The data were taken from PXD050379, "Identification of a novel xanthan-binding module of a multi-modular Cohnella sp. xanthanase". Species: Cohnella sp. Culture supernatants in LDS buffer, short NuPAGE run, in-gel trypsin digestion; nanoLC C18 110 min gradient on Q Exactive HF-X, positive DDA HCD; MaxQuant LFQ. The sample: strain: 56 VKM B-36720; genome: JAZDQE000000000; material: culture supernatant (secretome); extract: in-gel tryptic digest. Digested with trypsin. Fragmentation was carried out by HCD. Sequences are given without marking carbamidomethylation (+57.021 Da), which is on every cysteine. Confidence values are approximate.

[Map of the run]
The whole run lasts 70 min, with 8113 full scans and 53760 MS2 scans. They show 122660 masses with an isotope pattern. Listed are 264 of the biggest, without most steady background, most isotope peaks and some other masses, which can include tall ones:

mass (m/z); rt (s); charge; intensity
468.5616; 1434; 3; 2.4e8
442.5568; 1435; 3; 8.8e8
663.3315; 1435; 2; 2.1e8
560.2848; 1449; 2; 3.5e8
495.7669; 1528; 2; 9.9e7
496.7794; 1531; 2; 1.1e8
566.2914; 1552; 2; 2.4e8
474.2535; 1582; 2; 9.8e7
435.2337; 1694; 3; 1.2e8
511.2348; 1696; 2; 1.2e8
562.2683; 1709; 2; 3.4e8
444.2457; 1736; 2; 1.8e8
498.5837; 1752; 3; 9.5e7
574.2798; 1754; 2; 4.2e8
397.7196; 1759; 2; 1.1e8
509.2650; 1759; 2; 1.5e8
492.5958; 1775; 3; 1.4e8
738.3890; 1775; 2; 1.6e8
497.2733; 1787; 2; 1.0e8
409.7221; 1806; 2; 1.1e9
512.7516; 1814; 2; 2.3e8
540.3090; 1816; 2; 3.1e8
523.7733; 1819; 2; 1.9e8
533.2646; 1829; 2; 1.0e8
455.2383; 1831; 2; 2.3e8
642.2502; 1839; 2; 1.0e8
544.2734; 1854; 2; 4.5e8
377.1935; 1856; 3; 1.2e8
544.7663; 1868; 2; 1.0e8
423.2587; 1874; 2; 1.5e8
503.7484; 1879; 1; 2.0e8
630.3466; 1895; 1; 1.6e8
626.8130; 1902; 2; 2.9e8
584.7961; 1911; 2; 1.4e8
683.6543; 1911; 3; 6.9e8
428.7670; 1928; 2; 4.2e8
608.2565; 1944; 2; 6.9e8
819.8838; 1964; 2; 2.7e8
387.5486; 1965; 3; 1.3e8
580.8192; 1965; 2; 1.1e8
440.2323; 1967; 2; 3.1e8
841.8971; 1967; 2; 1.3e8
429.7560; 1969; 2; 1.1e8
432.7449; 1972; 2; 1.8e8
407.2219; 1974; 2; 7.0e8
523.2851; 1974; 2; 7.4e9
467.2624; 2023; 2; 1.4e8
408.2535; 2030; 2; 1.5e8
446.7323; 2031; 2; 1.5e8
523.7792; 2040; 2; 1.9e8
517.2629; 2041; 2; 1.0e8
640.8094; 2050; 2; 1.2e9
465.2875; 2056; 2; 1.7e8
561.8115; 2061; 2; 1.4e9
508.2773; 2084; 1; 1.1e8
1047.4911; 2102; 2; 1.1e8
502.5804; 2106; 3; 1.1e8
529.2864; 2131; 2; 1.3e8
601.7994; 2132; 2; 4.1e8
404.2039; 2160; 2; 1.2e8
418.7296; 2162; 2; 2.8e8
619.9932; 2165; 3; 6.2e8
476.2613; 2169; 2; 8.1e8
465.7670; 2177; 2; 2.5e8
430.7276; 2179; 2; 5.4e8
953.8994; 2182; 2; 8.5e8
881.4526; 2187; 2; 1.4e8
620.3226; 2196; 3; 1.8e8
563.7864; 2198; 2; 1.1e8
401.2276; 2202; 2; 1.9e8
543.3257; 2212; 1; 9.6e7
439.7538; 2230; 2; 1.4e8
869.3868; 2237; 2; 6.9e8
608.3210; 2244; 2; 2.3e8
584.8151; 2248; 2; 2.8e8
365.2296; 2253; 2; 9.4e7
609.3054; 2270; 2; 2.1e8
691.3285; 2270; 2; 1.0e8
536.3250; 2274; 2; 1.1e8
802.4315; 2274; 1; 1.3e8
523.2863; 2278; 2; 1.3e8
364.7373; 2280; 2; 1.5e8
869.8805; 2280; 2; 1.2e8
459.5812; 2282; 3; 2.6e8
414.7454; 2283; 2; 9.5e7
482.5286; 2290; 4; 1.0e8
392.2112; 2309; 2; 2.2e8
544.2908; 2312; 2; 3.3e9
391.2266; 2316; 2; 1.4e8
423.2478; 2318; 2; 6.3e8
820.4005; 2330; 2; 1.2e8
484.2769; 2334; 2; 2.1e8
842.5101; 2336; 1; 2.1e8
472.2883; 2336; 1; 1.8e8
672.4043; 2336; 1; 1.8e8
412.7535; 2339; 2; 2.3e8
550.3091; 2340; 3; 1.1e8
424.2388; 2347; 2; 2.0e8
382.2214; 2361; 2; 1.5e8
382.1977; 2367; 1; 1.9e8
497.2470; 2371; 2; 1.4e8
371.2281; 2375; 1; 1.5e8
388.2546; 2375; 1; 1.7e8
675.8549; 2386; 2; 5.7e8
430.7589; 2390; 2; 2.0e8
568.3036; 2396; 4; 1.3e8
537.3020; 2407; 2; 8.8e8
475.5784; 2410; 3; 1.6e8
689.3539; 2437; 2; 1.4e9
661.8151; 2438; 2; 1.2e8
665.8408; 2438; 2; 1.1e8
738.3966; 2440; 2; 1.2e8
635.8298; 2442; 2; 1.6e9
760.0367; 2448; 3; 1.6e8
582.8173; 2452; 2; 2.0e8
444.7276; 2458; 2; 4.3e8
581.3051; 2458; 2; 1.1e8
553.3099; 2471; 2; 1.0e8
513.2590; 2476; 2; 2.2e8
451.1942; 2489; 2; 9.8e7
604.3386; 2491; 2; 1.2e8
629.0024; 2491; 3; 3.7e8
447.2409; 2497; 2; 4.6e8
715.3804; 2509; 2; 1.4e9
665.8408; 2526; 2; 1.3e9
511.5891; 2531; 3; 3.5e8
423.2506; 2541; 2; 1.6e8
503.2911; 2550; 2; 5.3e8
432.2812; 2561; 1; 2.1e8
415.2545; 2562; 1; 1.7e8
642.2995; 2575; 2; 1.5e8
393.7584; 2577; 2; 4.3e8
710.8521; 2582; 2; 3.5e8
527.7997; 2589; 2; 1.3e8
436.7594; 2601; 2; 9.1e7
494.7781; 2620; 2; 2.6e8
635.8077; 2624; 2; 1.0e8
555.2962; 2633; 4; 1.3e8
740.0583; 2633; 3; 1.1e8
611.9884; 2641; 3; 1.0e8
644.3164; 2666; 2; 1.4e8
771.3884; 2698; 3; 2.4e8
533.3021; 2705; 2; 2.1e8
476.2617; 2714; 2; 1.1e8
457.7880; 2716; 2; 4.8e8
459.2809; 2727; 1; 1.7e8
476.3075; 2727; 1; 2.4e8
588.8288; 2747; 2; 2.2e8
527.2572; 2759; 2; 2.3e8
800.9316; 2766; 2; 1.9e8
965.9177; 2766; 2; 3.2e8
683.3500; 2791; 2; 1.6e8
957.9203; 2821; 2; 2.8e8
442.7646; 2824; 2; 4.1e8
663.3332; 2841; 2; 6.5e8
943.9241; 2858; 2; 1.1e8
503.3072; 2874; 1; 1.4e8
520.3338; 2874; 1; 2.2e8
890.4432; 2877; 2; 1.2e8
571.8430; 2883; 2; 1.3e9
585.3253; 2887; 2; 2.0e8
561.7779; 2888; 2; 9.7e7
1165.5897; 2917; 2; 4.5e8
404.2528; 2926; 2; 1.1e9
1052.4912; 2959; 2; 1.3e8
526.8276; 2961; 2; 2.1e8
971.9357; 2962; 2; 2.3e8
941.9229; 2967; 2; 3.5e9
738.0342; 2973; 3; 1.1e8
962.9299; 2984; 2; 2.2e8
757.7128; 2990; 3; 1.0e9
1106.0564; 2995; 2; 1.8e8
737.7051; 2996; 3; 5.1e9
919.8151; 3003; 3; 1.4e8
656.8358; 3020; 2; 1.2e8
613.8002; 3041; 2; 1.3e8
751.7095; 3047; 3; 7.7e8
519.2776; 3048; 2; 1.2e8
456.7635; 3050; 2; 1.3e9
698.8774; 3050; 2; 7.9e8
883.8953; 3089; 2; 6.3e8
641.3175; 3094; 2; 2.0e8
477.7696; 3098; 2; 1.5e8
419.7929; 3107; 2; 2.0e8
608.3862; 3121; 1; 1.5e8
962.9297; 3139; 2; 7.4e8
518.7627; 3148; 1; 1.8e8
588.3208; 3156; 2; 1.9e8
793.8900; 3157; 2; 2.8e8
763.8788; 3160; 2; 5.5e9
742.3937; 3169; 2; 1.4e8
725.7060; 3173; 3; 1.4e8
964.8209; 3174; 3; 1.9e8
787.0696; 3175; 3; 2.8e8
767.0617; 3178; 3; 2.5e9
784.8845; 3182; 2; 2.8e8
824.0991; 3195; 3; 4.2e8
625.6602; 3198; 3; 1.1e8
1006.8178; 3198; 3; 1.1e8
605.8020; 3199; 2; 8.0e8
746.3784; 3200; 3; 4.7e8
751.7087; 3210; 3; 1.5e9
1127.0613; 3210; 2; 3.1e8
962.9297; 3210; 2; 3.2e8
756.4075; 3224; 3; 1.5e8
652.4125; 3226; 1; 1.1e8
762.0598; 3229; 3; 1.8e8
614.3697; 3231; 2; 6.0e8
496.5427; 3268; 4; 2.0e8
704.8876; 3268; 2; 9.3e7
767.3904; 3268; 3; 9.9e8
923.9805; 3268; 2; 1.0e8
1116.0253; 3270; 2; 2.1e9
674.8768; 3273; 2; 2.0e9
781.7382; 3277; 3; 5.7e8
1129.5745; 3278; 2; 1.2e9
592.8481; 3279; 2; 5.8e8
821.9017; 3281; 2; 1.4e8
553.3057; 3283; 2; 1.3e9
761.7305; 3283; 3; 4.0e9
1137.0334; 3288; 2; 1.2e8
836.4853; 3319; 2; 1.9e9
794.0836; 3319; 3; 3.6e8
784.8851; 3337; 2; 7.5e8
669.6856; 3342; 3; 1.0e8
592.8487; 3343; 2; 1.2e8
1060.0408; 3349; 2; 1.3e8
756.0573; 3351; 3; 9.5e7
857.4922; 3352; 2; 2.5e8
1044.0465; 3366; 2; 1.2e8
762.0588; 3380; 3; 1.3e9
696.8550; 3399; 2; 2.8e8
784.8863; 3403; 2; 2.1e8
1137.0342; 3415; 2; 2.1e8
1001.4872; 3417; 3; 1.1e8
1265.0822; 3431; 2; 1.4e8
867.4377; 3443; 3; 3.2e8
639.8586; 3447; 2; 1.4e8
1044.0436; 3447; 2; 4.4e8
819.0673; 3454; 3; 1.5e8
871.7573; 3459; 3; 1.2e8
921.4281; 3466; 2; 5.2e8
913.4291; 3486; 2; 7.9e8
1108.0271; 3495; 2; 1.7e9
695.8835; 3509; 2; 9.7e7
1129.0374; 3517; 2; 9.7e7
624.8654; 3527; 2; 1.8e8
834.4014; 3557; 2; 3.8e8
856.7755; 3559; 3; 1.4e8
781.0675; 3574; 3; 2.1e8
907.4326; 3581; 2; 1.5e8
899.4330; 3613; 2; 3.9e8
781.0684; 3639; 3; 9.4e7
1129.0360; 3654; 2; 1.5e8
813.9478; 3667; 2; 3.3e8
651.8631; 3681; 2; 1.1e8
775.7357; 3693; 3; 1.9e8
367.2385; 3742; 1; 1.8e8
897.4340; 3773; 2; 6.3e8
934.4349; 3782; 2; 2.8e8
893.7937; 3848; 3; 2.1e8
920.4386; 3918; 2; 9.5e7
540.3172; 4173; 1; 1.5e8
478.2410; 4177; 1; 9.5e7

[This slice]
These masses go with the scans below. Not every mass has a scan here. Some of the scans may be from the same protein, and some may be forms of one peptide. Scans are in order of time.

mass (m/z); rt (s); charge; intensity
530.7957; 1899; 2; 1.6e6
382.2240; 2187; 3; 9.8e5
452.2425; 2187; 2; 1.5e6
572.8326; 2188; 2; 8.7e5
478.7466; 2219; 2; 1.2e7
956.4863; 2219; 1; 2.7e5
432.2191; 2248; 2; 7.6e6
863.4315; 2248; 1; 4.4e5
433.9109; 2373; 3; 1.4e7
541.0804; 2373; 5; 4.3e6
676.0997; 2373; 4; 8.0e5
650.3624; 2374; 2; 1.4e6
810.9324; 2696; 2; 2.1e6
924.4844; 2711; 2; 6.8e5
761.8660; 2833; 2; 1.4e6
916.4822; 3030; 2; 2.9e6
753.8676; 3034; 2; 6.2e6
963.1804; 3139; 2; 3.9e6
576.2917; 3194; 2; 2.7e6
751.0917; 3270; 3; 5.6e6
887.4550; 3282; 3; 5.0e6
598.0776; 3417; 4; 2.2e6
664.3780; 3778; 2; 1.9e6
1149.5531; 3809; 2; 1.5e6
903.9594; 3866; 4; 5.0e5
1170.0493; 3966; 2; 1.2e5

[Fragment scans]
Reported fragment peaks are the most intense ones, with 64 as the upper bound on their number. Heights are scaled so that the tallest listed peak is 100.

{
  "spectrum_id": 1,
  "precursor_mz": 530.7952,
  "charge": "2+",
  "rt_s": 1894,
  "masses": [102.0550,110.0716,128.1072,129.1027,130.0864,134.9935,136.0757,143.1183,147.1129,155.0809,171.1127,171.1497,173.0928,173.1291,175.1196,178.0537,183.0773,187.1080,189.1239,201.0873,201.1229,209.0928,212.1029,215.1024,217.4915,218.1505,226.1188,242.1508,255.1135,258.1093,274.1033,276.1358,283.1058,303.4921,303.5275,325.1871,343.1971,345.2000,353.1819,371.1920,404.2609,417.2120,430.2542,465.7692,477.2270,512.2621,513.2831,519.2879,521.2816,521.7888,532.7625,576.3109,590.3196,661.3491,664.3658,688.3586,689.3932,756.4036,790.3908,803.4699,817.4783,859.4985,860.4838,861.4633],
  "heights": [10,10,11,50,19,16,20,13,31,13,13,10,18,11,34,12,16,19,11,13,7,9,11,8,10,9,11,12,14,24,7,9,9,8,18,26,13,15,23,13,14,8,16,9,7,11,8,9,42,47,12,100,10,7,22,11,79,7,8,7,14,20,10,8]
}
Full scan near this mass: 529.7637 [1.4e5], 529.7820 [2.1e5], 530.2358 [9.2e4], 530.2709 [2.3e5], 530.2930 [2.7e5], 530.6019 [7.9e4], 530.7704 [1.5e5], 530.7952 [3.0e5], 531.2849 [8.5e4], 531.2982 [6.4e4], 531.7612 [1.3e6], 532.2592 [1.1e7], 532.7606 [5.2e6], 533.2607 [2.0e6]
Interpreted peaks: 175.12: y1 +R, 404.26: y3 +TK, 519.29: y4 +D, 576.31: y5 +G, 689.39: y6 +L, 345.20: y6++, 859.50: y8 +GL, 430.25: y8++, 465.77: y9++ +A, 201.09: b2 +EA, 258.11: b3 +G, 371.19: b4 +L, 183.08: b2-H2O, 353.18: b4-H2O, 102.06: a1, 173.09: a2, 343.20: a4, 521.28: p-H2O++, 143.12: int(GL-CO), 171.11: int(GL), 242.15: int(AGL), 274.10: int(GDT)
Peptide: EAGLLGDTKR at M+1 (prob. 99%)
Source protein: Ribonuclease J (rnj, A0ABT6TJX5, Cohnella hashimotonis)

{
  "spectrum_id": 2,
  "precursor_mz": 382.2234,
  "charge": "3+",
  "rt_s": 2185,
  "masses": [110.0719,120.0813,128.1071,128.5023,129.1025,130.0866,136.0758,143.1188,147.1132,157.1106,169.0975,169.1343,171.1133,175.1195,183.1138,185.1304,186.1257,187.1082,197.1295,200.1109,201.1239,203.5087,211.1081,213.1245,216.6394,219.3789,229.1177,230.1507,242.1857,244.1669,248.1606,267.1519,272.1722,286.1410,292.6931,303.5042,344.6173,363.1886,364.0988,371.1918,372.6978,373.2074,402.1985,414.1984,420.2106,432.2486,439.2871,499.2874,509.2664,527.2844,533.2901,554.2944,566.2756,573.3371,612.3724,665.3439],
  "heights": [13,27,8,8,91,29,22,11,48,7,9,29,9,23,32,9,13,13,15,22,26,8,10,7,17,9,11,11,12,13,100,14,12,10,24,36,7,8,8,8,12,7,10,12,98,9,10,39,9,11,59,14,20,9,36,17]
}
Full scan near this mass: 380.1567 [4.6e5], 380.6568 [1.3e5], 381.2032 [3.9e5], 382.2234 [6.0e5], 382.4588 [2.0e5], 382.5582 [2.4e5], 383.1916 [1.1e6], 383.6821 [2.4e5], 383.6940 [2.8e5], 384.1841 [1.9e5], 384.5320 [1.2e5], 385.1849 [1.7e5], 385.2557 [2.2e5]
Interpreted peaks: 147.11: y1 +K, 248.16: y2 +T, 363.19: y3 +D, 420.21: y4 +G, 533.29: y5 +L, 267.15: y5++, 242.19: b2 +LK, 499.29: b5 +EAG, 612.37: b6 +L, 129.10: y1-H2O, 130.09: y1-NH3, 230.15: y2-H2O, 402.20: y4-H2O, 213.12: b4-NH3++, 143.12: int(GL-CO), 171.11: int(GL), 286.14: int(LGD), 371.19: int(EAGL)
Peptide: LKEAGLLGDTK (prob. 99%)
Source protein: Ribonuclease J (rnj, A0ABT6TJX5, Cohnella hashimotonis)

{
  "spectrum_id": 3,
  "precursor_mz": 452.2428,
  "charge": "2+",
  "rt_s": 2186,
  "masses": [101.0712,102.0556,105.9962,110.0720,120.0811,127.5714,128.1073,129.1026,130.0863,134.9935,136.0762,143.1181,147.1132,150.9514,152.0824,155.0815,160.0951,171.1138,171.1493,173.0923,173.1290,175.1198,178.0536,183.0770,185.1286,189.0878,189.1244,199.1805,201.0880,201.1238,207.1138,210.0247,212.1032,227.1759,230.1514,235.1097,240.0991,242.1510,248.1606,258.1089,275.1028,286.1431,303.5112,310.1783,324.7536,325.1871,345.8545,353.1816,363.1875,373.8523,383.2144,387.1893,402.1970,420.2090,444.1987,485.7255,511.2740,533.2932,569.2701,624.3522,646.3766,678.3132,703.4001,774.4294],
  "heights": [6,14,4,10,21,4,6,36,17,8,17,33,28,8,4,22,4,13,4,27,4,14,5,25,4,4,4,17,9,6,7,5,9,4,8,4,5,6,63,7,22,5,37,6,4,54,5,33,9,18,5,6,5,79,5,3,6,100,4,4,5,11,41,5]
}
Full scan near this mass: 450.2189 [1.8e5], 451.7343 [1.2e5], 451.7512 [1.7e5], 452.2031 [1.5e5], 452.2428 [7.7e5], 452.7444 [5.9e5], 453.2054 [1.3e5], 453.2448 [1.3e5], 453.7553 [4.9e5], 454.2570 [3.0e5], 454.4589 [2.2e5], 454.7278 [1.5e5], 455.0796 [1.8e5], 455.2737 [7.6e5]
Compared with scan 2, the neutral mass is about 241.18 Da lighter. Recurring here: that scan's y1, y2, y3, y4 and y5. Shifted by that mass: scan 2's b5 to 258.11 (b3 here).
Interpreted peaks: 147.11: y1 +K, 248.16: y2 +T, 363.19: y3 +D, 420.21: y4 +G, 533.29: y5 +L, 646.38: y6 +L, 703.40: y7 +G, 774.43: y8 +A, 201.09: b2 +EA, 258.11: b3 +G, 129.10: y1-H2O, 130.09: y1-NH3, 230.15: y2-H2O, 402.20: y4-H2O, 183.08: b2-H2O, 240.10: b3-H2O, 353.18: b4-H2O, 102.06: a1, 173.09: a2, 143.12: int(GL-CO), 171.11: int(GL), 199.18: int(LL-CO), 227.18: int(LL), 242.15: int(AGL), 387.19: int(LGDT)
Peptide: EAGLLGDTK (prob. 99%)
Source protein: Ribonuclease J (rnj, A0ABT6TJX5, Cohnella hashimotonis)

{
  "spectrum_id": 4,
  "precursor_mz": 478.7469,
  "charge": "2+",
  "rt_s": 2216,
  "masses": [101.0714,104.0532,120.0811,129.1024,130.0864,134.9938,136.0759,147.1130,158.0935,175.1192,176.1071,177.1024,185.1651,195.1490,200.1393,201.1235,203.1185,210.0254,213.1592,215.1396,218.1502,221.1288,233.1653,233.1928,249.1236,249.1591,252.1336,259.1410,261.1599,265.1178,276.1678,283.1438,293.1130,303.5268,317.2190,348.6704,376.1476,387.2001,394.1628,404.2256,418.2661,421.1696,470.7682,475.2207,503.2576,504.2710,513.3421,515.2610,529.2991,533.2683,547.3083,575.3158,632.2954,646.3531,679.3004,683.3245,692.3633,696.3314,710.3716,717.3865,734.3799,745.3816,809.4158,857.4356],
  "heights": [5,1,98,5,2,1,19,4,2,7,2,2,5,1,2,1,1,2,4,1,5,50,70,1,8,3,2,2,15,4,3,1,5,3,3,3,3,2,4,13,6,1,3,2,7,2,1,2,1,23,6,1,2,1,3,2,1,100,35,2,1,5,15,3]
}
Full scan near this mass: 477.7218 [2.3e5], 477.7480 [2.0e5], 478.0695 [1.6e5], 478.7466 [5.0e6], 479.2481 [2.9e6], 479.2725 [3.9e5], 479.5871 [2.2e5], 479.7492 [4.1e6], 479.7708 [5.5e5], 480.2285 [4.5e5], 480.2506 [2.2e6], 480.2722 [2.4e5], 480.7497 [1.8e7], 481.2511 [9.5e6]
Interpreted peaks: 175.12: y1 +R, 276.17: y2 +T, 404.23: y3 +Q, 533.27: y4 +E, 696.33: y5 +Y, 348.67: y5++, 809.42: y6 +L, 261.16: b2 +FL, 158.09: y1-NH3, 259.14: y2-NH3, 387.20: y3-NH3, 515.26: y4-H2O, 679.30: y5-NH3, 233.17: a2, 265.12: int(YE-CO), 293.11: int(YE), 421.17: int(YEQ), 101.07: immonium Q, 120.08: immonium F, 136.08: immonium Y
Peptide: FLYEQTR (prob. 99%)
Source protein: Ribonuclease J (rnj, A0ABT6TJX5, Cohnella hashimotonis)

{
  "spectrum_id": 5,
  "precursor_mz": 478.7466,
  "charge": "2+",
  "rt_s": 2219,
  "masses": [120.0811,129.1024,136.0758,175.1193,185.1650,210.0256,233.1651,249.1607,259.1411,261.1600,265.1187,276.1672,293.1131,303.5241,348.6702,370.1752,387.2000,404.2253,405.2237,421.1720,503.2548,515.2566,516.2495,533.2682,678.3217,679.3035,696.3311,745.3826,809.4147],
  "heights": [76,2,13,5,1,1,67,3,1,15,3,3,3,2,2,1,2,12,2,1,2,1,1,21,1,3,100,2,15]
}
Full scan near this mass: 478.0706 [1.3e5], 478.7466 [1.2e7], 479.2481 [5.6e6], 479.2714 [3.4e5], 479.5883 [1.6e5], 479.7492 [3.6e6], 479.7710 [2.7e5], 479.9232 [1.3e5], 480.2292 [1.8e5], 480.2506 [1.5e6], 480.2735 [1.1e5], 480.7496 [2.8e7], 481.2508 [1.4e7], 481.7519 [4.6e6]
Same precursor as scan 4 and at about the same time. The peaks in common include that scan's b2, y1, y2, y3, y4, y5, y5++ and y6.
Interpreted peaks: 175.12: y1 +R, 276.17: y2 +T, 404.23: y3 +Q, 533.27: y4 +E, 696.33: y5 +Y, 348.67: y5++, 809.41: y6 +L, 261.16: b2 +FL, 259.14: y2-NH3, 387.20: y3-NH3, 515.26: y4-H2O, 678.32: y5-H2O, 679.30: y5-NH3, 233.17: a2, 265.12: int(YE-CO), 293.11: int(YE), 421.17: int(YEQ), 120.08: immonium F, 136.08: immonium Y
Peptide: FLYEQTR (prob. 99%)
Source protein: Ribonuclease J (rnj, A0ABT6TJX5, Cohnella hashimotonis)

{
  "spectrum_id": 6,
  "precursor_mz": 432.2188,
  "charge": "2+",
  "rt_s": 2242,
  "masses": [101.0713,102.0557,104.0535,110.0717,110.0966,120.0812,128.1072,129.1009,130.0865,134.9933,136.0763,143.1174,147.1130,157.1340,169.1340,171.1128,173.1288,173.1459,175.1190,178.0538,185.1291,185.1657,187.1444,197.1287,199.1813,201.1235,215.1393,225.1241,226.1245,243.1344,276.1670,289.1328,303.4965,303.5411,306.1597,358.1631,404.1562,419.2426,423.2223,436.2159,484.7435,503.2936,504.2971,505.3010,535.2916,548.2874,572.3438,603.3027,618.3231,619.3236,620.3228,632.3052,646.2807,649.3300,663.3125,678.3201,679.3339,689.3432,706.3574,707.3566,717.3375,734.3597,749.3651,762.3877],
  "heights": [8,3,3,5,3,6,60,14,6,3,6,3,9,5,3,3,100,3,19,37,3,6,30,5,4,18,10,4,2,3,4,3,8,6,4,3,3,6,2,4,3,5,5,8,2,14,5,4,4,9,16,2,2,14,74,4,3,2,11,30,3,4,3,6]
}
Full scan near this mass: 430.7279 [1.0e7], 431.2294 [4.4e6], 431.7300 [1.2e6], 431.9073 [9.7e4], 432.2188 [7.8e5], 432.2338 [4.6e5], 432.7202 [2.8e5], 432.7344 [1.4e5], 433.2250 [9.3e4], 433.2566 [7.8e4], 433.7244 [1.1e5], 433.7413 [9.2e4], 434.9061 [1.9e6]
Interpreted peaks: 175.12: y1 +R, 306.16: y2 +M, 419.24: y3 +L, 548.29: y4 +E, 663.31: y5 +D, 762.39: y6 +V, 201.12: b2 +TV, 289.13: y2-NH3, 646.28: y5-NH3, 173.13: a2, 358.16: int(DEL), 102.06: immonium E, 104.05: immonium M
Peptide: TVDELMR (prob. 99%)
Source protein: Ribonuclease J (rnj, A0ABT6TJX5, Cohnella hashimotonis)

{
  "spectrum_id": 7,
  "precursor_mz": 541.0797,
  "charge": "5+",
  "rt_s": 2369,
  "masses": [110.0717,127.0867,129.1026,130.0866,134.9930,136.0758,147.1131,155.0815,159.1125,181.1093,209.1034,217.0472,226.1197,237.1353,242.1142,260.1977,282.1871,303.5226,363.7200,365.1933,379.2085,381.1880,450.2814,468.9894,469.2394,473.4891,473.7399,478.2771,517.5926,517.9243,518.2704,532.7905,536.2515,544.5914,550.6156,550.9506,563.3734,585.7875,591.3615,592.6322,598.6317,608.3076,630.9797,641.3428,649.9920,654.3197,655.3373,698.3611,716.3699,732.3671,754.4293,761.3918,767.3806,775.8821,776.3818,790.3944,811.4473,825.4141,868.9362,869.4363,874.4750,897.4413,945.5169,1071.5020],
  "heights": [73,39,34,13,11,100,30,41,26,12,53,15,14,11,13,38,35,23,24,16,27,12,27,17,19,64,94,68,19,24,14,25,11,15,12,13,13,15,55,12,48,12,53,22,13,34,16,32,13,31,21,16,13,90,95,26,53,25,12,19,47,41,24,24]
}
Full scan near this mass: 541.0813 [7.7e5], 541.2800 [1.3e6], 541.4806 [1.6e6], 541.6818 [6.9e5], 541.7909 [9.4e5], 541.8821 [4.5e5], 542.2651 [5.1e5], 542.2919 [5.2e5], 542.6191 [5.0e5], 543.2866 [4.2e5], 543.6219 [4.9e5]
Interpreted peaks: 147.11: y1 +K, 260.20: y2 +L, 790.39: y7, 1071.50: y10 +SGH, 536.25: y10++, 585.79: y11++ +V, 654.32: y12++ +H, 732.37: y14++ +GV, 775.88: y15++ +S, 517.59: y15+++, 825.41: y16++ +V, 550.62: y16+++, 868.94: y17++ +S, 897.44: y18++ +G, 598.63: y18+++, 630.98: y19+++ +P, 649.99: y20+++ +G, 379.21: b4, 478.28: b5 +V, 591.36: b6 +I, 754.43: b7 +Y, 811.45: b8 +G, 129.10: y1-H2O, 130.09: y1-NH3, 450.28: a5, 127.09: int(GP-CO), 155.08: int(GP), 181.11: int(AH-CO), 209.10: int(AH), 237.14: int(HV), 242.11: int(PGS), 365.19: int(GAHV), 381.19: int(SGVH), 110.07: immonium H, 136.08: immonium Y, 517.92: y15+++ M+1, 550.95: y16+++ M+1, 776.38: y15++ M+1, 869.44: y17++ M+1
Peptide: LGAHVIYGPGSVSGVHVSGHGSQEELK (prob. 99%)
Source protein: Ribonuclease J (rnj, A0ABT6TJX5, Cohnella hashimotonis)

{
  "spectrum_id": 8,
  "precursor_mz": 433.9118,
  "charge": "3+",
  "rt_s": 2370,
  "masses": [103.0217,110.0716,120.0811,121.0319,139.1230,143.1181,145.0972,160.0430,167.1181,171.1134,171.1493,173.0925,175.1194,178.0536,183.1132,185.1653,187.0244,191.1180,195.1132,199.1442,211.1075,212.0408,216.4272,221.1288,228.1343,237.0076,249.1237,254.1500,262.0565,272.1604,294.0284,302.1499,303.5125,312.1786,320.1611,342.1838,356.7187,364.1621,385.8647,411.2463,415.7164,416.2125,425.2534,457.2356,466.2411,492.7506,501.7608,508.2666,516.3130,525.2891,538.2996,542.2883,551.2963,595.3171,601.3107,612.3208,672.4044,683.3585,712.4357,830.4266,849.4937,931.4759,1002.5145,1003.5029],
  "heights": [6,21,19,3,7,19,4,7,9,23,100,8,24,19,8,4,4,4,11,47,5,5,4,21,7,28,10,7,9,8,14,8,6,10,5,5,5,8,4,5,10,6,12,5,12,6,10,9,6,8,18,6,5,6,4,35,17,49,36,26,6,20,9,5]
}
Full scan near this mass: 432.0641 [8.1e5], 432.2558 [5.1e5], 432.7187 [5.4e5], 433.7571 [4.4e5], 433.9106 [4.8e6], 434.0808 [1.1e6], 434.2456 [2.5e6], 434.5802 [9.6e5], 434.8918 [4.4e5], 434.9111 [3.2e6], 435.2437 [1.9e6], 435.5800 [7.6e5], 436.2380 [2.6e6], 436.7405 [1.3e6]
Interpreted peaks: 175.12: y1 +R, 312.18: y2 +H, 411.25: y3 +V, 525.29: y4 +N, 612.32: y5 +S, 683.36: y6 +A, 342.18: y6++, 830.43: y7 +F, 415.72: y7++, 931.48: y8 +T, 466.24: y8++, 1002.51: y9 +A, 501.76: y9++, 551.30: y10++ +V, 199.14: b2 +VV, 508.27: y4-NH3, 457.24: y8-H2O++, 492.75: y9-H2O++, 542.29: y10-H2O++, 171.15: a2, 143.12: int(VA-CO), 145.10: int(AT-CO), 171.11: int(VA), 173.09: int(AT), 221.13: int(TF-CO), 249.12: int(TF), 254.15: int(VAT-H2O), 272.16: int(VAT), 302.15: int(ATF-H2O), 320.16: int(ATF), 110.07: immonium H, 120.08: immonium F
Peptide: VVVATFASNVHR (prob. 99%)
Source protein: Ribonuclease J (rnj, A0ABT6TJX5, Cohnella hashimotonis)

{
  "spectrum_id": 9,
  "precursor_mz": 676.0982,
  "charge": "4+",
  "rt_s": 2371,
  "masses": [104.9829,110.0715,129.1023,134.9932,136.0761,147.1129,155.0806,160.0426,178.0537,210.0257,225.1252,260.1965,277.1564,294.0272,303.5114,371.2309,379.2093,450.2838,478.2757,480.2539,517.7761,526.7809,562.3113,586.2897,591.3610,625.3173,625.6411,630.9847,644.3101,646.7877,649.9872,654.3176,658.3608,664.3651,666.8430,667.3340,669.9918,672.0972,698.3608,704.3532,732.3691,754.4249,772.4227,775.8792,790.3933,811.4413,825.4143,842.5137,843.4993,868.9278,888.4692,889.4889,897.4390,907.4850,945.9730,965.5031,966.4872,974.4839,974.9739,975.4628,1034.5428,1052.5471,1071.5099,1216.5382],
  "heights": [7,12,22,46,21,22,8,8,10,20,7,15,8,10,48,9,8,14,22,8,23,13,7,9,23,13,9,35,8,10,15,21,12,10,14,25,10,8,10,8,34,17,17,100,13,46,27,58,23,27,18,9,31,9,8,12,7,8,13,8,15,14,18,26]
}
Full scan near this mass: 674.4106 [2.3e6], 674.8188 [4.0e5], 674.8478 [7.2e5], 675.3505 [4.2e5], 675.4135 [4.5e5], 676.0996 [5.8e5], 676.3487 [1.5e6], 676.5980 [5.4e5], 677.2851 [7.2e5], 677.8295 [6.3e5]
Same neutral mass as scan 7, at another charge and at about the same time. Recurring here: scan 7's y12++, y14++, y15++, y16++, y17++, y18++, y19+++ and y20+++.
Interpreted peaks: 147.11: y1 +K, 260.20: y2 +L, 790.39: y7, 1071.51: y10 +SGH, 654.32: y12++ +HV, 732.37: y14++ +GV, 775.88: y15++ +S, 825.41: y16++ +V, 868.93: y17++ +S, 897.44: y18++ +G, 945.97: y19++ +P, 630.98: y19+++, 974.48: y20++ +G, 649.99: y20+++, 704.35: y21+++ +Y, 379.21: b4, 478.28: b5 +V, 591.36: b6 +I, 754.42: b7 +Y, 811.44: b8 +G, 965.50: b10 +PG, 1052.55: b11 +S, 526.78: b11++, 129.10: y1-H2O, 371.23: y3-H2O, 1034.54: b11-H2O, 517.78: b11-H2O++, 450.28: a5, 155.08: int(GP), 277.16: int(IY), 110.07: immonium H, 136.08: immonium Y
Peptide: LGAHVIYGPGSVSGVHVSGHGSQEELK (prob. 99%)
Source protein: Ribonuclease J (rnj, A0ABT6TJX5, Cohnella hashimotonis)

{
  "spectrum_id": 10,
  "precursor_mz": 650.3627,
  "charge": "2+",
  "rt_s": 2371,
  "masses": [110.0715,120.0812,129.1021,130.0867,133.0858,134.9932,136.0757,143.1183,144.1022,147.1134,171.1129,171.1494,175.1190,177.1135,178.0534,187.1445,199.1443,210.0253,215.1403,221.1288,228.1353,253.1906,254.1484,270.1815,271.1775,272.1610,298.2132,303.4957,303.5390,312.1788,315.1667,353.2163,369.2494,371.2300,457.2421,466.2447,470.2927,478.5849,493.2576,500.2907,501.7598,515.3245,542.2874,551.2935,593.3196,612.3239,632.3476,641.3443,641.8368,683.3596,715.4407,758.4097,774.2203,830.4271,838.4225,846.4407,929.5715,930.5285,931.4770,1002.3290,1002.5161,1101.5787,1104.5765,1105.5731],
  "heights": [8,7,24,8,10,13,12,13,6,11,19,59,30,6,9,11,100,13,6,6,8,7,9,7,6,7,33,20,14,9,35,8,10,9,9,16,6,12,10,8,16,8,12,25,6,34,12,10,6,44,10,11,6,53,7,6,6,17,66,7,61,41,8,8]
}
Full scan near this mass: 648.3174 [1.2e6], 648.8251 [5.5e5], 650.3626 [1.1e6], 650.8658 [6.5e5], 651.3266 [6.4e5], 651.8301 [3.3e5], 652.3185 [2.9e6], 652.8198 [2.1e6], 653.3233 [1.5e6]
The same neutral mass as scan 8, at another charge and at about the same time. The peaks in common include scan 8's y5, y6, y7, y8, y8++, y9, y9++ and y10++.
Interpreted peaks: 175.12: y1 +R, 312.18: y2 +H, 612.32: y5 +SNV, 683.36: y6 +A, 830.43: y7 +F, 931.48: y8 +T, 466.24: y8++, 1002.52: y9 +A, 501.76: y9++, 1101.58: y10 +V, 551.29: y10++, 199.14: b2 +VV, 298.21: b3 +V, 369.25: b4 +A, 470.29: b5 +T, 457.24: y8-H2O++, 542.29: y10-H2O++, 171.15: a2, 143.12: int(VA-CO), 171.11: int(VA), 254.15: int(VAT-H2O), 270.18: int(VVA), 272.16: int(VAT), 371.23: int(VVAT), 110.07: immonium H, 120.08: immonium F
Peptide: VVVATFASNVHR (prob. 99%)
Source protein: Ribonuclease J (rnj, A0ABT6TJX5, Cohnella hashimotonis)

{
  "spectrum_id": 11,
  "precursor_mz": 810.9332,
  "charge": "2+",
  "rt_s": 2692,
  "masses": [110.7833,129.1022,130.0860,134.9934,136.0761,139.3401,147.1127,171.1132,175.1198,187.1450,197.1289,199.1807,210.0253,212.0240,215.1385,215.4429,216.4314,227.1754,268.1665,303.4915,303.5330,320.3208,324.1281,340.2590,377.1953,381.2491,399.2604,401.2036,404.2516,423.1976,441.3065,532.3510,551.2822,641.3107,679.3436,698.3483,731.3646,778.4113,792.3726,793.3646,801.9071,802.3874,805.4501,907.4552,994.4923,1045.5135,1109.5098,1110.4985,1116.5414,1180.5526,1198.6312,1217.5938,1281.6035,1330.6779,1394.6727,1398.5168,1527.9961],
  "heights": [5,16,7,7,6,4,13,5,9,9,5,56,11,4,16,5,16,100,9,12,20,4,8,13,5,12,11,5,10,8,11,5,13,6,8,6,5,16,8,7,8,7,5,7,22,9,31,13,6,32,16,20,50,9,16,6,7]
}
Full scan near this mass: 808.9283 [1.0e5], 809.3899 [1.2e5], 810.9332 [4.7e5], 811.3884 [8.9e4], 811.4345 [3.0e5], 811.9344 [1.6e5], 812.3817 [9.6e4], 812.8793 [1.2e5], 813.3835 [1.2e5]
Interpreted peaks: 147.11: y1 +K, 404.25: y4 +GSI, 551.28: y5 +M(+15.99), 679.34: y6 +Q, 778.41: y7 +V, 907.46: y8 +E, 994.49: y9 +S, 1109.51: y10 +D, 1180.55: y11 +A, 1281.60: y12 +T, 641.31: y12++, 1394.67: y13 +I, 227.18: b2 +IL, 340.26: b3 +I, 441.31: b4 +T, 1217.59: b11, 129.10: y1-H2O, 130.09: y1-NH3, 1045.51: y10-CH4SO, 1330.68: y13-CH4SO, 199.18: a2, 187.15: int(IT-CO), 197.13: int(IT-H2O), 215.14: int(IT), 399.26: int(LITA), 401.20: int(ITAD)
Peptide: ILITADSEVQM(+15.99)GSIK (prob. 99%)
Source protein: Ribonuclease J (rnj, A0ABT6TJX5, Cohnella hashimotonis)

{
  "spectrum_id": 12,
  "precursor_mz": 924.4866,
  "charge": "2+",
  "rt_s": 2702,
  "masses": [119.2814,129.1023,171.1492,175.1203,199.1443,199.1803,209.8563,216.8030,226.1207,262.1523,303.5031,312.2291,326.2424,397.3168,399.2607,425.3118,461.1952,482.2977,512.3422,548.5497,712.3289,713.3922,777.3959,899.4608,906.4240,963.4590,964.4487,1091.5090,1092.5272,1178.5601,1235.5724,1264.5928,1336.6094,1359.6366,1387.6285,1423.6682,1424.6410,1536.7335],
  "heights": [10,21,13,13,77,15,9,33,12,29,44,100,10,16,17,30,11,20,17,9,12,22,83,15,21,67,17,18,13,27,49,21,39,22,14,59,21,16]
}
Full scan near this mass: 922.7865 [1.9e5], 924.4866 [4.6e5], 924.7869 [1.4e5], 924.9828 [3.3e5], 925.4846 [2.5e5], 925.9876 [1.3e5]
Interpreted peaks: 175.12: y1 +R, 262.15: y2 +S, 777.40: y7, 906.42: y8 +E, 963.46: y9 +G, 1091.51: y10 +Q, 1178.56: y11 +S, 1235.57: y12 +G, 1336.61: y13 +T, 1423.67: y14 +S, 712.33: y14++, 1536.73: y15 +L, 199.14: b2 +VV, 312.23: b3 +I, 425.31: b4 +L, 512.34: b5 +S, 713.39: y7-CH4SO, 899.46: y9-CH4SO, 171.15: a2, 397.32: a4, 326.24: int(VIL)
Peptide: VVILSTGSQGEPM(+15.99)SALSR (prob. 99%)
Source protein: Ribonuclease J (rnj, A0ABT6TJX5, Cohnella hashimotonis)

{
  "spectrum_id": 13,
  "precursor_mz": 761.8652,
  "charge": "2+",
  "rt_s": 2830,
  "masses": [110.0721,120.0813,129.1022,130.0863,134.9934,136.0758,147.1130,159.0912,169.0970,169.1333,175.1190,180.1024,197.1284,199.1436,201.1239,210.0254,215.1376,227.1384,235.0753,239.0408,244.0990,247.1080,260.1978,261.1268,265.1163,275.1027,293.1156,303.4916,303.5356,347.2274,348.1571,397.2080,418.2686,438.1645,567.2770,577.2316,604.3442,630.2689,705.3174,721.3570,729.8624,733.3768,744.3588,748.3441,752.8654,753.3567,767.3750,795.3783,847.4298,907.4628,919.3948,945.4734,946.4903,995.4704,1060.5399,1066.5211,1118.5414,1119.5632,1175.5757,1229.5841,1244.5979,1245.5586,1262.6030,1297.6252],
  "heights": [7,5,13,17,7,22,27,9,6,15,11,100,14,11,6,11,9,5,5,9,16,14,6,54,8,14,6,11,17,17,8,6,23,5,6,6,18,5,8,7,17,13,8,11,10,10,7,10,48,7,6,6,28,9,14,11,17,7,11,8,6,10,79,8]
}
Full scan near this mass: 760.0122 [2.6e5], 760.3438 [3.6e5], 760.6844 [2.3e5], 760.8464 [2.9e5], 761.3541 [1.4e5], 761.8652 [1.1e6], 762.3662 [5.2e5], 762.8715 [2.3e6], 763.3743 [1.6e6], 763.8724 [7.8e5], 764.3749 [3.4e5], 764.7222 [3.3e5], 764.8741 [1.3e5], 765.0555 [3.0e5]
Interpreted peaks: 147.11: y1 +K, 260.20: y2 +L, 347.23: y3 +S, 418.27: y4 +A, 604.34: y5 +W, 733.38: y6 +E, 847.43: y7 +N, 946.49: y8 +V, 1060.54: y9 +N, 1175.58: y10 +D, 1262.60: y11 +S, 705.32: y12++ +M(+15.99), 261.13: b2 +LM(+15.99), 348.16: b3 +S, 577.23: b5 +DN, 919.39: b8 +VNE, 129.10: y1-H2O, 130.09: y1-NH3, 1244.60: y11-H2O, 1245.56: y11-NH3, 197.13: b2-CH4SO, 729.86: p-CH4SO++, 752.87: p-H2O++, 753.36: p-NH3++, 201.12: int(SL), 235.08: int(M(+15.99)S), 159.09: immonium W
Peptide: LM(+15.99)SDNVNEWASLK (prob. 99%)
Source protein: Ribonuclease J (rnj, A0ABT6TJX5, Cohnella hashimotonis)

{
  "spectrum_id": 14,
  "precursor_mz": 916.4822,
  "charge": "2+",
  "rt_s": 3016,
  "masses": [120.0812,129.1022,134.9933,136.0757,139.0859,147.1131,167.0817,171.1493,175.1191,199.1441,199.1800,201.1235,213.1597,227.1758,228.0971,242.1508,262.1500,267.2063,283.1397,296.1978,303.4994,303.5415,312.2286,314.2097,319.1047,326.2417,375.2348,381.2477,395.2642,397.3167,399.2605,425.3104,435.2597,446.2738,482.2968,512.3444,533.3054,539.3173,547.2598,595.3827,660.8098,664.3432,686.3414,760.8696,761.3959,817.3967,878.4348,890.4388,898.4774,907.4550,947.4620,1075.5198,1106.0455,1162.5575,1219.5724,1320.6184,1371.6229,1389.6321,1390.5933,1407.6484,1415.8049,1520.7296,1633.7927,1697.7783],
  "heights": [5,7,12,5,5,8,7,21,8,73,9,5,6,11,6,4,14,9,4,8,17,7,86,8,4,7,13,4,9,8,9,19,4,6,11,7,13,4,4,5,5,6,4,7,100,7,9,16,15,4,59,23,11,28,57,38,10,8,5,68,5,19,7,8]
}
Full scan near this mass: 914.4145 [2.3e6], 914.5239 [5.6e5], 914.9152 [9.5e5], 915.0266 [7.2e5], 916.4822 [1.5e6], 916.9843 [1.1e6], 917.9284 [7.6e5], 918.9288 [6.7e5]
Relative to scan 12, the neutral mass is about 16.01 Da lighter. Recurring here: scan 12's b2, b3, b4, b5, y1 and y2. Moved by the same mass: that scan's y7 to 761.40, y9 to 947.46, y10 to 1075.52, y11 to 1162.56, y12 to 1219.57.
Interpreted peaks: 175.12: y1 +R, 262.15: y2 +S, 375.23: y3 +L, 446.27: y4 +A, 533.31: y5 +S, 664.34: y6 +M, 761.40: y7 +P, 890.44: y8 +E, 947.46: y9 +G, 1075.52: y10 +Q, 1162.56: y11 +S, 1219.57: y12 +G, 1320.62: y13 +T, 660.81: y13++, 1407.65: y14 +S, 1520.73: y15 +L, 760.87: y15++, 199.14: b2 +VV, 312.23: b3 +I, 425.31: b4 +L, 512.34: b5 +S, 1389.63: y14-H2O, 595.38: b6-H2O, 171.15: a2, 397.32: a4, 199.18: int(IL-CO), 201.12: int(LS), 213.16: int(VI), 227.18: int(IL), 296.20: int(ILS-H2O), 314.21: int(ILS), 326.24: int(VIL)
Peptide: VVILSTGSQGEPMSALSR (prob. 99%)
Source protein: Ribonuclease J (rnj, A0ABT6TJX5, Cohnella hashimotonis)

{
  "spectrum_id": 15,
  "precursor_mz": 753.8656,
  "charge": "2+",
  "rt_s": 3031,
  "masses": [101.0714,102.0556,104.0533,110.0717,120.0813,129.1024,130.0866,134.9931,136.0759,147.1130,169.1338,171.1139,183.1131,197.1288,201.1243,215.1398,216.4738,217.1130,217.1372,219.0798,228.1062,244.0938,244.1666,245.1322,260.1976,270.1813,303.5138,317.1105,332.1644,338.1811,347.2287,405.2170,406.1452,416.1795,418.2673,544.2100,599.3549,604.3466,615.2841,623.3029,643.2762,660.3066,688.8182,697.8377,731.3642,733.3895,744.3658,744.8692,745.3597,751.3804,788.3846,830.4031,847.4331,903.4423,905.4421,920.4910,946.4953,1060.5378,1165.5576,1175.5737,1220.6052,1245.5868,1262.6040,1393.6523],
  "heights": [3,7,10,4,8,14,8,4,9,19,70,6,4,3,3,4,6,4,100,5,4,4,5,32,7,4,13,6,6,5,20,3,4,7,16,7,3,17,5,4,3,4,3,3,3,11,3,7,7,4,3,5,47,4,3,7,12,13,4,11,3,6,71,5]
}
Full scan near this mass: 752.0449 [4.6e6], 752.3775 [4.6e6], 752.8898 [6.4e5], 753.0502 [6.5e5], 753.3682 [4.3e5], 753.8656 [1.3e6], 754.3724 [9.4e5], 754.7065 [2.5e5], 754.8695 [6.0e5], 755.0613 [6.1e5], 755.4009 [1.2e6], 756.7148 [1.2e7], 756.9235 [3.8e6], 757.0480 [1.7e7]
Relative to scan 13, the neutral mass is about 16.00 Da lighter. Recurring here: that scan's y4, y5, y6, y7, y8, y9, y10 and y11. Shifted by that mass: that scan's b2 to 245.13, b3 to 332.16.
Interpreted peaks: 147.11: y1 +K, 260.20: y2 +L, 347.23: y3 +S, 418.27: y4 +A, 604.35: y5 +W, 733.39: y6 +E, 847.43: y7 +N, 946.50: y8 +V, 1060.54: y9 +N, 1175.57: y10 +D, 1262.60: y11 +S, 1393.65: y12 +M, 245.13: b2 +LM, 332.16: b3 +S, 660.31: b6 +DNV, 129.10: y1-H2O, 130.09: y1-NH3, 830.40: y7-NH3, 1245.59: y11-NH3, 688.82: y12-NH3++, 544.21: b5-NH3, 643.28: b6-NH3, 217.14: a2, 744.87: p-H2O++, 745.36: p-NH3++, 183.11: int(SL-H2O), 201.12: int(SL), 219.08: int(MS), 244.09: int(NE), 317.11: int(SDN), 416.18: int(SDNV), 102.06: immonium E, 104.05: immonium M
Peptide: LMSDNVNEWASLK (prob. 99%)
Source protein: Ribonuclease J (rnj, A0ABT6TJX5, Cohnella hashimotonis)

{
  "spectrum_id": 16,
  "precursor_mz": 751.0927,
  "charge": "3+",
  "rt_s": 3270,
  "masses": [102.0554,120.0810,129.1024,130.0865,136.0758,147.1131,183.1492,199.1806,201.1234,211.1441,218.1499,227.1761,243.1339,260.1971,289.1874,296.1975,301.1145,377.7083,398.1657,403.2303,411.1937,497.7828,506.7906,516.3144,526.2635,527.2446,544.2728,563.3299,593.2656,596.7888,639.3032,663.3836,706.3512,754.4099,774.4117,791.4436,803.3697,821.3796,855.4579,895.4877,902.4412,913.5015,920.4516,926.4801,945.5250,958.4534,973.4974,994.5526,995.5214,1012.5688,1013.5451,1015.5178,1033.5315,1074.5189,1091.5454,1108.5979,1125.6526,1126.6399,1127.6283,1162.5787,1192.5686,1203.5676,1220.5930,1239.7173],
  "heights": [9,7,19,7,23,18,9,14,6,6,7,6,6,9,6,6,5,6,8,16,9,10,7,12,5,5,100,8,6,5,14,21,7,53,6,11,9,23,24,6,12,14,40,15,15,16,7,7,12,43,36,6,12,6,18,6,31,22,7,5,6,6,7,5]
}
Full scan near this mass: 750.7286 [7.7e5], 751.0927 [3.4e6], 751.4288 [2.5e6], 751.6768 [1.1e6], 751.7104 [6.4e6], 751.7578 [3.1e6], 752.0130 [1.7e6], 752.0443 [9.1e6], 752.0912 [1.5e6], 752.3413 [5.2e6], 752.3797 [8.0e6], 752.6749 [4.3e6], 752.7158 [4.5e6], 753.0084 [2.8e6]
Interpreted peaks: 147.11: y1 +K, 544.27: y5, 754.41: y7 +PI, 377.71: y7++, 855.46: y8 +T, 913.50: b9, 1012.57: b10 +V, 506.79: b10++, 1125.65: b11 +I, 563.33: b11++, 663.38: b13++ +IS, 129.10: y1-H2O, 130.09: y1-NH3, 526.26: y5-H2O, 527.24: y5-NH3, 1108.60: y11-H2O, 211.14: b2-NH3, 895.49: b9-H2O, 994.55: b10-H2O, 497.78: b10-H2O++, 199.18: int(IL-CO), 201.12: int(TV), 227.18: int(IL), 301.11: int(GNE), 398.17: int(PGNE), 102.06: immonium E
Peptide: KVDILAGDTVIISATPIPGNEK (prob. 90%)
Source protein: Ribonuclease J (rnj, A0ABT6TJX5, Cohnella hashimotonis)

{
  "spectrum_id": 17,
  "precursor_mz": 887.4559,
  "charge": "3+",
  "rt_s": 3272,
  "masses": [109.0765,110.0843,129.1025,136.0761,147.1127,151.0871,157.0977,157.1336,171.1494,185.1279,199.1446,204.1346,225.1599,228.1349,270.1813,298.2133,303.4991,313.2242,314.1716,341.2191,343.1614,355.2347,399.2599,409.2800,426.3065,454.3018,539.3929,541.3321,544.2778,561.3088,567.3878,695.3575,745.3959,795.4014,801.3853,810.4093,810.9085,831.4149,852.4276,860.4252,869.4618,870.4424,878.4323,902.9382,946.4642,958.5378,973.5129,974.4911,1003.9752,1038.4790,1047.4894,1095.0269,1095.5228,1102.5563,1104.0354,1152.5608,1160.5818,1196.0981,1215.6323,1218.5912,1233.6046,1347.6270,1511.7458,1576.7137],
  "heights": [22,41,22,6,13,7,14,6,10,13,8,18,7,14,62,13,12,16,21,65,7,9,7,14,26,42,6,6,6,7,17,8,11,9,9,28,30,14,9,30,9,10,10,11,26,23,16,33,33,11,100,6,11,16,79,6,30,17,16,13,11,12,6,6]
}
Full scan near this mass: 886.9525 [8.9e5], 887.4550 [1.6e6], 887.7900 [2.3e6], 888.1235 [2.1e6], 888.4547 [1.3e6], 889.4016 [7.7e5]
Interpreted peaks: 147.11: y1 +K, 204.13: y2 +G, 831.41: y8, 1233.60: y12, 695.36: y13++ +R, 795.40: y15++ +AE, 852.43: y16++ +N, 902.94: y17++ +T, 946.46: y18++ +S, 1003.98: y19++ +D, 1047.49: y20++ +S, 1104.04: y21++ +L, 1160.58: y22++ +L, 1196.10: y23++ +A, 157.10: b2 +GV, 270.18: b3 +L, 341.22: b4 +A, 454.30: b5 +L, 567.39: b6 +L, 1038.48: y20-H2O++, 1095.03: y21-H2O++, 1095.52: y21-NH3++, 129.10: a2, 313.22: a4, 426.31: a5, 539.39: a6, 157.13: int(LA-CO), 185.13: int(LA), 228.13: int(NI), 298.21: int(LAL)
Peptide: GVLALLSDSTNAERPGFTPSESNIGK (prob. 99%)
Source protein: Ribonuclease J (rnj, A0ABT6TJX5, Cohnella hashimotonis)

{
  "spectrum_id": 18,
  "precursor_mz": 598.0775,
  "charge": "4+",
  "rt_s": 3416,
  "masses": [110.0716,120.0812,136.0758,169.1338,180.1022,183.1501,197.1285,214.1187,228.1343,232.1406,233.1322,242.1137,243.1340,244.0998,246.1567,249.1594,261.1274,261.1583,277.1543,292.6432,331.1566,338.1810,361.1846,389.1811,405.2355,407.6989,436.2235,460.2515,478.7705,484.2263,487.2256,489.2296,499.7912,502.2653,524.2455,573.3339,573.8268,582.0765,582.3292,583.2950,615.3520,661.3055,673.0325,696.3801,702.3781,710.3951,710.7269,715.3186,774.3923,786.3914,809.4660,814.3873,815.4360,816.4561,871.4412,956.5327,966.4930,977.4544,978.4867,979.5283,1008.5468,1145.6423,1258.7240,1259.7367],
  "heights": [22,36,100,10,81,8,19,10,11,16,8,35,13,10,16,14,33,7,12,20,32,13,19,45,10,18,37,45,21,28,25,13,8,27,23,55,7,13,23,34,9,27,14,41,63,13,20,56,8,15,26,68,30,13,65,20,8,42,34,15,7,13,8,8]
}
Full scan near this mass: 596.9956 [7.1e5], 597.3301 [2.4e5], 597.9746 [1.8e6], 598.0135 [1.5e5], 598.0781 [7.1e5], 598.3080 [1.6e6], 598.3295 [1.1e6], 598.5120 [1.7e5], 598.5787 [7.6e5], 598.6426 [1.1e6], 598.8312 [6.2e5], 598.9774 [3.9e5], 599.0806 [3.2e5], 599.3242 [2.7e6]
Interpreted peaks: 338.18: y2 +YR, 524.25: y4 +GE, 661.31: y5 +H, 331.16: y5++, 774.39: y6 +I, 871.44: y7 +P, 436.22: y7++, 1008.55: y16++, 710.40: y17+++ +L, 261.13: b2 +LM(+15.99), 197.13: b2-CH4SO, 233.13: a2, 582.08: p-CH4SO++++, 389.18: int(PQY), 110.07: immonium H, 120.08: immonium F, 136.08: immonium Y, 582.33: p-CH4SO++++ M+1, 710.73: y17+++ M+1
Peptide: LM(+15.99)LNLIRPQYFIPIHGEYR (prob. 90%)
Source protein: Ribonuclease J (rnj, A0ABT6TJX5, Cohnella hashimotonis)
Probable co-eluting peptide: RGDSAPMVYLELVDRA [z=3] - 246.16: y2, 361.18: y3, 460.25: y4, 487.23: b5, 573.33: y5, 702.38: y6, 715.32: b7, 814.39: b8, 977.45: b9

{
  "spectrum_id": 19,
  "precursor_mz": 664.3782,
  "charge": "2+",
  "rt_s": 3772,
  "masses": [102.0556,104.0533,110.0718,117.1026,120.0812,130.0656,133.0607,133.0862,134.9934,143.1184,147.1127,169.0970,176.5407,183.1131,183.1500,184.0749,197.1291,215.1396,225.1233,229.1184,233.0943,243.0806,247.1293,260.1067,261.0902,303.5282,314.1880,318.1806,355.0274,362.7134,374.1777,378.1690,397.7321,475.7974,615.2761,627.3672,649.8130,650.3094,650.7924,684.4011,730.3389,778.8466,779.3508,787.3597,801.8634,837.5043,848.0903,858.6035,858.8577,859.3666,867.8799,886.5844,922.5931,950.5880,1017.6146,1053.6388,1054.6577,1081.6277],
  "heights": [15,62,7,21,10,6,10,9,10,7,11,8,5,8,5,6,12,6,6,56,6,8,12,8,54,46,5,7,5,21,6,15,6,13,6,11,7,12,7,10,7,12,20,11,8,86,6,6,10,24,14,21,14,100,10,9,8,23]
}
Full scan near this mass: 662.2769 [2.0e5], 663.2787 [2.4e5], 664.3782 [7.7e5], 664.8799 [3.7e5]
Interpreted peaks: 247.13: y2 +EV, 378.17: y3 +M, 627.37: b5, 314.19: b5++, 362.71: b6++ +P, 837.50: b7 +I, 950.59: b8 +I, 475.80: b8++, 1081.63: b9 +M, 229.12: y2-H2O, 886.58: b8-CH4SO, 922.59: a8, 1053.64: a9, 233.09: int(ME-CO), 243.08: int(ME-H2O), 261.09: int(ME), 374.18: int(IME), 102.06: immonium E, 104.05: immonium M
Peptide: RPM(+15.99)ILPIIMEV (prob. 95%)
Source protein: Ribonuclease J (rnj, A0ABT6TJX5, Cohnella hashimotonis)

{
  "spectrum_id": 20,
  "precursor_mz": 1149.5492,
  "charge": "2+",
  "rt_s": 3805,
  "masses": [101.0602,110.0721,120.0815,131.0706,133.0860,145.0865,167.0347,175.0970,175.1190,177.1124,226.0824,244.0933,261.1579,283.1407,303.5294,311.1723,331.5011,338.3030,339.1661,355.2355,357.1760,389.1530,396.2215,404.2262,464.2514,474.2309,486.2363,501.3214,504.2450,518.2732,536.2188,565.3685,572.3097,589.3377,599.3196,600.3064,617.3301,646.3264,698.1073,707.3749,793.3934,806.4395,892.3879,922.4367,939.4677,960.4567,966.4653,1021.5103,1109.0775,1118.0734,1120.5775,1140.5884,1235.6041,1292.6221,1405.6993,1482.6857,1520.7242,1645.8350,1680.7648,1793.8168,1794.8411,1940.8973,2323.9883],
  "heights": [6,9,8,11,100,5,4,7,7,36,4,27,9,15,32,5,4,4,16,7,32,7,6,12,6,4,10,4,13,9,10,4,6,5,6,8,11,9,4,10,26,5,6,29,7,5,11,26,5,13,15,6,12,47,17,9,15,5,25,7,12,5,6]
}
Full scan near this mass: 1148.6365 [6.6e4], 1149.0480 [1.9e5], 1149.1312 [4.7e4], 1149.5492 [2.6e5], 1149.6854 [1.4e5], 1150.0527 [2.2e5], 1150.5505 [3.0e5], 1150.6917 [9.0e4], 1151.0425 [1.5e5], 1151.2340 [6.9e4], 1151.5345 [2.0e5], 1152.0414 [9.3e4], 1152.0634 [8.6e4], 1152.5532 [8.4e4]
Interpreted peaks: 175.12: y1 +R, 404.23: y4 +GTA, 518.27: y5 +N, 646.33: y6 +Q, 793.39: y7 +F, 922.44: y8 +E, 1021.51: y9 +V, 1120.58: y10 +V, 1235.60: y11 +D, 1292.62: y12 +G, 1405.70: y13 +I, 1520.72: y14 +D, 1680.76: y15 +C, 1940.90: y17 +FL, 244.09: b2 +EN, 357.18: b3 +I, 504.25: b4 +F, 617.33: b5 +L, 892.39: b7 +CD, 226.08: b2-H2O, 339.17: b3-H2O, 486.24: b4-H2O, 599.32: b5-H2O, 600.31: b5-NH3, 589.34: a5, 261.16: int(IF), 536.22: int(FLCD), 120.08: immonium F
Peptide: ENIFLCDIGDVVEFQNGTAR at M+1 (prob. 99%)
Source protein: Ribonuclease J (rnj, A0ABT6TJX5, Cohnella hashimotonis)

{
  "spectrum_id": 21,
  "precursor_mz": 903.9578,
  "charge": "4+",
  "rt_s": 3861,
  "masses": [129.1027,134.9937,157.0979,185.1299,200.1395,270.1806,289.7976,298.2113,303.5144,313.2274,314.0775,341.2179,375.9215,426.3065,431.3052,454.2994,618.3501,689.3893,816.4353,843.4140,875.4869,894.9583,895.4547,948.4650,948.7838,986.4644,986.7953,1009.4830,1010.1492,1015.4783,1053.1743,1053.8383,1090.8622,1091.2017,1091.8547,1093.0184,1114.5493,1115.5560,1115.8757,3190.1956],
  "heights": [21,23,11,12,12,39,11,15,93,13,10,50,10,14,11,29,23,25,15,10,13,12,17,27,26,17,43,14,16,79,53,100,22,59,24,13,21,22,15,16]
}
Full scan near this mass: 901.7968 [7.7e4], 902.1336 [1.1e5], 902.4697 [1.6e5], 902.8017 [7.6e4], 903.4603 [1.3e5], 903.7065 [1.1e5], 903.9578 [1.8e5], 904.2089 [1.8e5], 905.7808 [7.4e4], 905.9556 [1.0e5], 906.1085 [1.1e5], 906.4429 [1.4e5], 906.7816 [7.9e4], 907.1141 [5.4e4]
Interpreted peaks: 843.41: y14++, 1093.02: y19++, 948.47: y25+++, 986.80: y26+++ +D, 1091.20: y29+++ +LLS, 157.10: b2 +GV, 270.18: b3 +L, 341.22: b4 +A, 454.30: b5 +L, 1115.56: b22++, 129.10: a2, 426.31: a5, 298.21: int(LAL)
Peptide: GVLALLSDSTNAERPGFTPSESN(+0.98)IGKEFEEIFR at M+1 (prob. 70%) / GVLALLSDSTNAERPGFTPSESNIGKEFEEIFR at M+2 (prob. 20%)
A deamidated peptide is hard to tell from a heavier isotope of the unmodified one.
Source protein: Ribonuclease J (rnj, A0ABT6TJX5, Cohnella hashimotonis)

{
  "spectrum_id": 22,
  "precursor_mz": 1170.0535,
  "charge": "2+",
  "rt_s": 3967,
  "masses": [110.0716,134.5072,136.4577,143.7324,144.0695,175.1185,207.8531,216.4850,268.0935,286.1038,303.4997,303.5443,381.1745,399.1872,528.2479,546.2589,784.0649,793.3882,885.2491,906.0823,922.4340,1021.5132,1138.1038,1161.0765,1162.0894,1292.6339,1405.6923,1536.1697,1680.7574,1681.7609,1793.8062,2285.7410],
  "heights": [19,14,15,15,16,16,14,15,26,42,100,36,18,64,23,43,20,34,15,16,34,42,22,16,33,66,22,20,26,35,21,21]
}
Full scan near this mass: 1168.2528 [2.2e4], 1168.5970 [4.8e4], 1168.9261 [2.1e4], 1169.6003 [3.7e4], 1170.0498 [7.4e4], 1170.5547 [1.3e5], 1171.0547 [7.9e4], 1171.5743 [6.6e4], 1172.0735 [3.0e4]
Interpreted peaks: 175.12: y1 +R, 793.39: y7, 922.43: y8 +E, 1021.51: y9 +V, 1292.63: y12 +GDV, 1405.69: y13 +I, 1680.76: y15 +CD, 286.10: b2 +(+42.01)-EN, 399.19: b3 +I, 546.26: b4 +F, 268.09: b2-H2O, 381.17: b3-H2O, 528.25: b4-H2O, 1681.76: y15 M+1
Peptide: (+42.01)-ENIFLCDIGDVVEFQNGTAR (prob. 75%)
Source protein: Ribonuclease J (rnj, A0ABT6TJX5, Cohnella hashimotonis), if the peptide is right

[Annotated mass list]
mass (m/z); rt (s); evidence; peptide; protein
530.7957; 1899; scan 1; EAGLLGDTKR at M+1; rnj
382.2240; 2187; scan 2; LKEAGLLGDTK; rnj
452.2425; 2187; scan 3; EAGLLGDTK; rnj
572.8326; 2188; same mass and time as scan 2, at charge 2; LKEAGLLGDTK; rnj
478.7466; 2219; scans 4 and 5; FLYEQTR; rnj
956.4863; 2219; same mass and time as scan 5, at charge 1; FLYEQTR; rnj
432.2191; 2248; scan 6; TVDELMR; rnj
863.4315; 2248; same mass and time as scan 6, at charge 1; TVDELMR; rnj
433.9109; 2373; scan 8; VVVATFASNVHR; rnj
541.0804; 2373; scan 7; LGAHVIYGPGSVSGVHVSGHGSQEELK; rnj
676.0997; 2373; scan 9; LGAHVIYGPGSVSGVHVSGHGSQEELK; rnj
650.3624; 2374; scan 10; VVVATFASNVHR; rnj
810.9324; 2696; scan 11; ILITADSEVQM(+15.99)GSIK; rnj
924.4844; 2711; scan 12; VVILSTGSQGEPM(+15.99)SALSR; rnj
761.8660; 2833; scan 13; LM(+15.99)SDNVNEWASLK; rnj
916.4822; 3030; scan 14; VVILSTGSQGEPMSALSR; rnj
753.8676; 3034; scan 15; LMSDNVNEWASLK; rnj
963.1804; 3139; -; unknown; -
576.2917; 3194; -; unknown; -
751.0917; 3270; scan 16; KVDILAGDTVIISATPIPGNEK; rnj
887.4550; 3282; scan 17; GVLALLSDSTNAERPGFTPSESNIGK; rnj
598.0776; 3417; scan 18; LM(+15.99)LNLIRPQYFIPIHGEYR; rnj
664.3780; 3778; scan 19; RPM(+15.99)ILPIIMEV; rnj
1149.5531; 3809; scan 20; ENIFLCDIGDVVEFQNGTAR at M+1; rnj
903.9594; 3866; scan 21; GVLALLSDSTNAERPGFTPSESN(+0.98)IGKEFEEIFR at M+1 (uncertain); rnj
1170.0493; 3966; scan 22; (+42.01)-ENIFLCDIGDVVEFQNGTAR (uncertain); rnj, if the peptide is right

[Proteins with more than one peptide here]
- Scans 1, 2, 3, 4, 5, 6, 7, 8, 9, 10, 11, 12, 13, 14, 15, 16, 17, 18, 19, 20 and 21: 16 peptides of Ribonuclease J (rnj, A0ABT6TJX5, Cohnella hashimotonis). These scans cover residues 109-135, 190-222, 228-239, 295-312, 320-341, 346-398, 415-434, 519-531, 541-547 and 549-559 of its 559 residues. Scan 22 may belong here too.